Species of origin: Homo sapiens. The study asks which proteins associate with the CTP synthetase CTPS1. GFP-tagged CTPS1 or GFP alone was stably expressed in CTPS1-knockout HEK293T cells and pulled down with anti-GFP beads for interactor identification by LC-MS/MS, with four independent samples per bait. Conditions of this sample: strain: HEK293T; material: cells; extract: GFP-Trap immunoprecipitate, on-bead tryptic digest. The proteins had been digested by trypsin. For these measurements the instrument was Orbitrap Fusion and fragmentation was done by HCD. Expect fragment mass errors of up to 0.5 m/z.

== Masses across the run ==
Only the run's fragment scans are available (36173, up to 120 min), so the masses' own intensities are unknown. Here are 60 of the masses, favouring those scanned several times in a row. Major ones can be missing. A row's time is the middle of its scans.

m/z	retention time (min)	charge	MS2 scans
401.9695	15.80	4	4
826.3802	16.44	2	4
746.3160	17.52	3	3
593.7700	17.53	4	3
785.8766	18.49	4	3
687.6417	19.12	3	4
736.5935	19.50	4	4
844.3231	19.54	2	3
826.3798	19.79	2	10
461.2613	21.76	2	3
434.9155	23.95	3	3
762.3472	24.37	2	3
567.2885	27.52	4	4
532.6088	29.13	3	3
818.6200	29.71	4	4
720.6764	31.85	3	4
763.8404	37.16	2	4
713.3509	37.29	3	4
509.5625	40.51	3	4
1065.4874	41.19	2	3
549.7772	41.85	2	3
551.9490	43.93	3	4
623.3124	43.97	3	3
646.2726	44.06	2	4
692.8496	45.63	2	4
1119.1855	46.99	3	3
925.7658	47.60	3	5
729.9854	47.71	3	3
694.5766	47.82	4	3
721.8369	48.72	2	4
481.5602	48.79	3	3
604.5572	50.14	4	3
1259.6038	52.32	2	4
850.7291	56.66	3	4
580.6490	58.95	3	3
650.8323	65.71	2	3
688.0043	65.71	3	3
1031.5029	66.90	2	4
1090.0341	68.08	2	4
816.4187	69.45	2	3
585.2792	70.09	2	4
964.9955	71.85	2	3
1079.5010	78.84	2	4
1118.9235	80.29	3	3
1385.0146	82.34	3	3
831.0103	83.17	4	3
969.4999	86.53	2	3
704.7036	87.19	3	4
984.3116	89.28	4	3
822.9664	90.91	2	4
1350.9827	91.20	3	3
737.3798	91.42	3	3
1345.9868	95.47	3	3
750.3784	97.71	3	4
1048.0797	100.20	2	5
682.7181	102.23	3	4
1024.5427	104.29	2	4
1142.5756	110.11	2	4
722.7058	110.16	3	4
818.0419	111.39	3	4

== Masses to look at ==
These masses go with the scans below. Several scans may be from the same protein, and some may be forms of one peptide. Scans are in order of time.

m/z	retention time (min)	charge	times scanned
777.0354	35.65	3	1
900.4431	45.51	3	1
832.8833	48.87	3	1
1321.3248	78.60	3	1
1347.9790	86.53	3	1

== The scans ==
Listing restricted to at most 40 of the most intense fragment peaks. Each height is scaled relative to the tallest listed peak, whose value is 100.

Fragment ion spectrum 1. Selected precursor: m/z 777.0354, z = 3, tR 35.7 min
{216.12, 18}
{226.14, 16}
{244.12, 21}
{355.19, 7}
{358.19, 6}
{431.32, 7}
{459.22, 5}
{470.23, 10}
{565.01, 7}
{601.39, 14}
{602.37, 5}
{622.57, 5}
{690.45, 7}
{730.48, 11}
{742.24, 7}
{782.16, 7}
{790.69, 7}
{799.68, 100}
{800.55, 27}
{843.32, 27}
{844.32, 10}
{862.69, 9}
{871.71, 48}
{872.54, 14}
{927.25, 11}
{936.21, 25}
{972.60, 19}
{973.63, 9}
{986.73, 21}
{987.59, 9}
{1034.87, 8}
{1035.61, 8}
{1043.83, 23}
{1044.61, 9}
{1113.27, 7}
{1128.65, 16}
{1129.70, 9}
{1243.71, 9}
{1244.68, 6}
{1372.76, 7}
Sequences that fit: {"NENTEGSPQEDGVELEGLKQR": "99%"}
Protein: DNA topoisomerase 2-alpha (TOP2A, P11388)
What each peak is:
{216.12, 18} <a2 or y3++>
{226.14, 16} <b2-H2O>
{244.12, 21} <b2>
{355.19, 7} <n/a>
{358.19, 6} <b3>
{431.32, 7} <y3>
{459.22, 5} <b4>
{470.23, 10} <n/a>
{565.01, 7} <y10++>
{601.39, 14} <y5>
{602.37, 5} <y5 13C>
{622.57, 5} <y11++>
{690.45, 7} <n/a>
{730.48, 11} <y6>
{742.24, 7} <n/a>
{782.16, 7} <n/a>
{790.69, 7} <n/a>
{799.68, 100} <y14++>
{800.55, 27} <n/a>
{843.32, 27} <y15++>
{844.32, 10} <n/a>
{862.69, 9} <y16-H2O++>
{871.71, 48} <y16++>
{872.54, 14} <n/a>
{927.25, 11} <n/a>
{936.21, 25} <y17++>
{972.60, 19} <y8>
{973.63, 9} <y8 13C>
{986.73, 21} <y18++>
{987.59, 9} <n/a>
{1034.87, 8} <n/a>
{1035.61, 8} <n/a>
{1043.83, 23} <y19++>
{1044.61, 9} <n/a>
{1113.27, 7} <n/a>
{1128.65, 16} <y10>
{1129.70, 9} <y10 13C>
{1243.71, 9} <y11>
{1244.68, 6} <y11 13C>
{1372.76, 7} <y12>

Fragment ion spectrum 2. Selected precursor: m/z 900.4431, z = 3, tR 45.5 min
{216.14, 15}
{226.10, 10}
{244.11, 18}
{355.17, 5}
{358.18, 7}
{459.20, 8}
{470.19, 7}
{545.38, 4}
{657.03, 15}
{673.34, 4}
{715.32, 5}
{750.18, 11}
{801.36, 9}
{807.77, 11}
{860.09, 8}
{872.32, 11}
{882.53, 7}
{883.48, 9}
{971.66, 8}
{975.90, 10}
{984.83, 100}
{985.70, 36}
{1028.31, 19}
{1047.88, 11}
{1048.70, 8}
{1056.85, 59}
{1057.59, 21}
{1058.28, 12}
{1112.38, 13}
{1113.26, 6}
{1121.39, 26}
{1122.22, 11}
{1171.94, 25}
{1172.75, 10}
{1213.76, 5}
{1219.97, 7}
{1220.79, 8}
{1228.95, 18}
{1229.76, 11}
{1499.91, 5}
Compared with scan 1, the neutral mass is about 370.22 Da heavier. Recurring here: that scan's b2, b3 and b4. Shifted by that mass, divided by the ion's charge: scan 1's y5 to 971.66 (y8 here), y10++ to 750.18 (y13++ here), y11++ to 807.77 (y14++ here), y14++ to 984.83 (y17++ here), y15++ to 1028.31 (y18++ here).
Sequences that fit: {"NENTEGSPQEDGVELEGLKQRLEK": "99%"}
Protein: DNA topoisomerase 2-alpha (TOP2A, P11388)
What each peak is:
{216.14, 15} <a2>
{226.10, 10} <b2-H2O>
{244.11, 18} <b2>
{355.17, 5} <n/a>
{358.18, 7} <b3>
{459.20, 8} <b4>
{470.19, 7} <n/a>
{545.38, 4} <y4>
{657.03, 15} <y17+++>
{673.34, 4} <y5>
{715.32, 5} <b7-NH3>
{750.18, 11} <y13++>
{801.36, 9} <y6 or a8>
{807.77, 11} <y14++>
{860.09, 8} <n/a>
{872.32, 11} <y15++>
{882.53, 7} <n/a>
{883.48, 9} <n/a>
{971.66, 8} <y8>
{975.90, 10} <y17-H2O++ or y17-NH3++>
{984.83, 100} <y17++>
{985.70, 36} <n/a>
{1028.31, 19} <y18++>
{1047.88, 11} <y19-H2O++ or y19-NH3++>
{1048.70, 8} <n/a>
{1056.85, 59} <y19++>
{1057.59, 21} <n/a>
{1058.28, 12} <n/a>
{1112.38, 13} <y20-H2O++ or y20-NH3++>
{1113.26, 6} <n/a>
{1121.39, 26} <y20++>
{1122.22, 11} <n/a>
{1171.94, 25} <y21++>
{1172.75, 10} <n/a>
{1213.76, 5} <y10>
{1219.97, 7} <n/a>
{1220.79, 8} <n/a>
{1228.95, 18} <y22++>
{1229.76, 11} <n/a>
{1499.91, 5} <n/a>

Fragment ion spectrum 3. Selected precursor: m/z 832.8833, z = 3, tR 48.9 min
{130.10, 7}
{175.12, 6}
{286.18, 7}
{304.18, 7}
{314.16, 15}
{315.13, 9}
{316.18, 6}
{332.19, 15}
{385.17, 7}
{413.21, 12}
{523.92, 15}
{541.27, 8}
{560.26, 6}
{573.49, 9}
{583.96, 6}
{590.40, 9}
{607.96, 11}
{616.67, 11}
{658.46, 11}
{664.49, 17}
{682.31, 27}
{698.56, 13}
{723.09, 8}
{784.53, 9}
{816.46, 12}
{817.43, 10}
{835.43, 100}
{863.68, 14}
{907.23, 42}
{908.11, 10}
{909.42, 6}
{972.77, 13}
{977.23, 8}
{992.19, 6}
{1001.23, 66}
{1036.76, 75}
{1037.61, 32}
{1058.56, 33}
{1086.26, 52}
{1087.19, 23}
Sequences that fit: unassigned

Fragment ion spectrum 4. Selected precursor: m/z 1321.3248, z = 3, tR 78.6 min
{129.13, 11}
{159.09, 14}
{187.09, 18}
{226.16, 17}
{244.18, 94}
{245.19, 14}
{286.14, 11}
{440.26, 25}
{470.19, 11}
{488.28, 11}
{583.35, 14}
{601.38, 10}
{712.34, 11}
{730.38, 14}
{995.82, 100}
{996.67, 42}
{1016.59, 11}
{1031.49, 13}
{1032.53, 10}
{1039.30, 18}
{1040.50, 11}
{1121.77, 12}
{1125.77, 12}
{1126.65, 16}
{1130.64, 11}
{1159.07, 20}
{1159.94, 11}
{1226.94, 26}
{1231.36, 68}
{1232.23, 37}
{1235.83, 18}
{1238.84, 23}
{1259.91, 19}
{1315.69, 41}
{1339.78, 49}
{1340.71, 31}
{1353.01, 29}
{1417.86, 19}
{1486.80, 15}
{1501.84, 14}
Sequences that fit: {"SVVSDLEADDVKGSVPLSSSPPATHFPDETEITNPVPK": "90%"}
Protein: DNA topoisomerase 2-alpha (TOP2A, P11388)
What each peak is:
{129.13, 11} <y1-H2O>
{159.09, 14} <a2>
{187.09, 18} <b2>
{226.16, 17} <y2-H2O>
{244.18, 94} <y2>
{245.19, 14} <n/a>
{286.14, 11} <b3>
{440.26, 25} <y4>
{470.19, 11} <b5-H2O>
{488.28, 11} <b5>
{583.35, 14} <b6-H2O>
{601.38, 10} <b6>
{712.34, 11} <b7-H2O>
{730.38, 14} <b7>
{995.82, 100} <y18++>
{996.67, 42} <n/a>
{1016.59, 11} <y29+++ or b30-H2O+++>
{1031.49, 13} <b10>
{1032.53, 10} <b10 13C>
{1039.30, 18} <y19++>
{1040.50, 11} <n/a>
{1121.77, 12} <n/a>
{1125.77, 12} <n/a>
{1126.65, 16} <n/a>
{1130.64, 11} <b11>
{1159.07, 20} <y33+++>
{1159.94, 11} <n/a>
{1226.94, 26} <n/a>
{1231.36, 68} <y23++>
{1232.23, 37} <n/a>
{1235.83, 18} <n/a>
{1238.84, 23} <b25++>
{1259.91, 19} <n/a>
{1315.69, 41} <n/a>
{1339.78, 49} <y12>
{1340.71, 31} <y12 13C>
{1353.01, 29} <y26++>
{1417.86, 19} <n/a>
{1486.80, 15} <y13>
{1501.84, 14} <b15>

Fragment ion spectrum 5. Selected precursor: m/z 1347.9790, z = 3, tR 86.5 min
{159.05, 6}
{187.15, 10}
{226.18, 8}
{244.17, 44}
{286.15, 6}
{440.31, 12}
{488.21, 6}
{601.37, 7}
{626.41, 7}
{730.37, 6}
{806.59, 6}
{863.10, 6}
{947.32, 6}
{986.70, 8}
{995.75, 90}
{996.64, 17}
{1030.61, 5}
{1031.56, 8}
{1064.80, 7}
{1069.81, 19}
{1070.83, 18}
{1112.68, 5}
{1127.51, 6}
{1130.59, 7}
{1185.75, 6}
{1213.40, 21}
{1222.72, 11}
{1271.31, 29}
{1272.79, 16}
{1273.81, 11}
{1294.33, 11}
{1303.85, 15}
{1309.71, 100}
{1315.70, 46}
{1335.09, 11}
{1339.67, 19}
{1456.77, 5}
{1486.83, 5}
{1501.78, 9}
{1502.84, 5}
Against scan 4, the neutral mass is about 79.96 Da heavier. The peaks in common include scan 4's b10, b11, b15, y2, y4, y12, y13 and y18++. Moved by the same mass, divided by the ion's charge: that scan's y23++ to 1271.31, y33+++ to 1185.75.
Sequences that fit: {"SVVSDLEADDVKGSVPLSSS[Phospho]PPATHFPDETEITNPVPK": "60%", "SVVSDLEADDVKGSVPLS[Phospho]SSPPATHFPDETEITNPVPK": "15%", "SVVSDLEADDVKGSVPLSS[Phospho]SPPATHFPDETEITNPVPK": "15%"}
Protein: DNA topoisomerase 2-alpha (TOP2A, P11388)
What each peak is under the best match:
{159.05, 6} <a2>
{187.15, 10} <b2>
{226.18, 8} <y2-H2O>
{244.17, 44} <y2>
{286.15, 6} <b3>
{440.31, 12} <y4>
{488.21, 6} <b5>
{601.37, 7} <b6>
{626.41, 7} <n/a>
{730.37, 6} <b7>
{806.59, 6} <n/a>
{863.10, 6} <y15++>
{947.32, 6} <n/a>
{986.70, 8} <n/a>
{995.75, 90} <y18++>
{996.64, 17} <n/a>
{1030.61, 5} <n/a>
{1031.56, 8} <b10>
{1064.80, 7} <n/a>
{1069.81, 19} <n/a>
{1070.83, 18} <n/a>
{1112.68, 5} <b11-H2O>
{1127.51, 6} <y10>
{1130.59, 7} <b11>
{1185.75, 6} <y33+++>
{1213.40, 21} <n/a>
{1222.72, 11} <y22++>
{1271.31, 29} <y23++>
{1272.79, 16} <n/a>
{1273.81, 11} <n/a>
{1294.33, 11} <n/a>
{1303.85, 15} <n/a>
{1309.71, 100} <n/a>
{1315.70, 46} <n/a>
{1335.09, 11} <n/a>
{1339.67, 19} <y12>
{1456.77, 5} <y27++>
{1486.83, 5} <y13>
{1501.78, 9} <b15>
{1502.84, 5} <b15 13C>

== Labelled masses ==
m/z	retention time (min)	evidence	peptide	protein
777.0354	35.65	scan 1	NENTEGSPQEDGVELEGLKQR	TOP2A
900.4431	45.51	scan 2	NENTEGSPQEDGVELEGLKQRLEK	TOP2A
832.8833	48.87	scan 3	no label	-
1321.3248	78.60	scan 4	SVVSDLEADDVKGSVPLSSSPPATHFPDETEITNPVPK	TOP2A
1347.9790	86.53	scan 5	SVVSDLEADDVKGSVPLSSS[Phospho]PPATHFPDETEITNPVPK (site uncertain)	TOP2A

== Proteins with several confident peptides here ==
- Scans 1, 2, 4 and 5: 3 peptides of DNA topoisomerase 2-alpha (TOP2A, P11388). These scans cover residues 1241-1264 and 1374-1411 of its 1531 residues.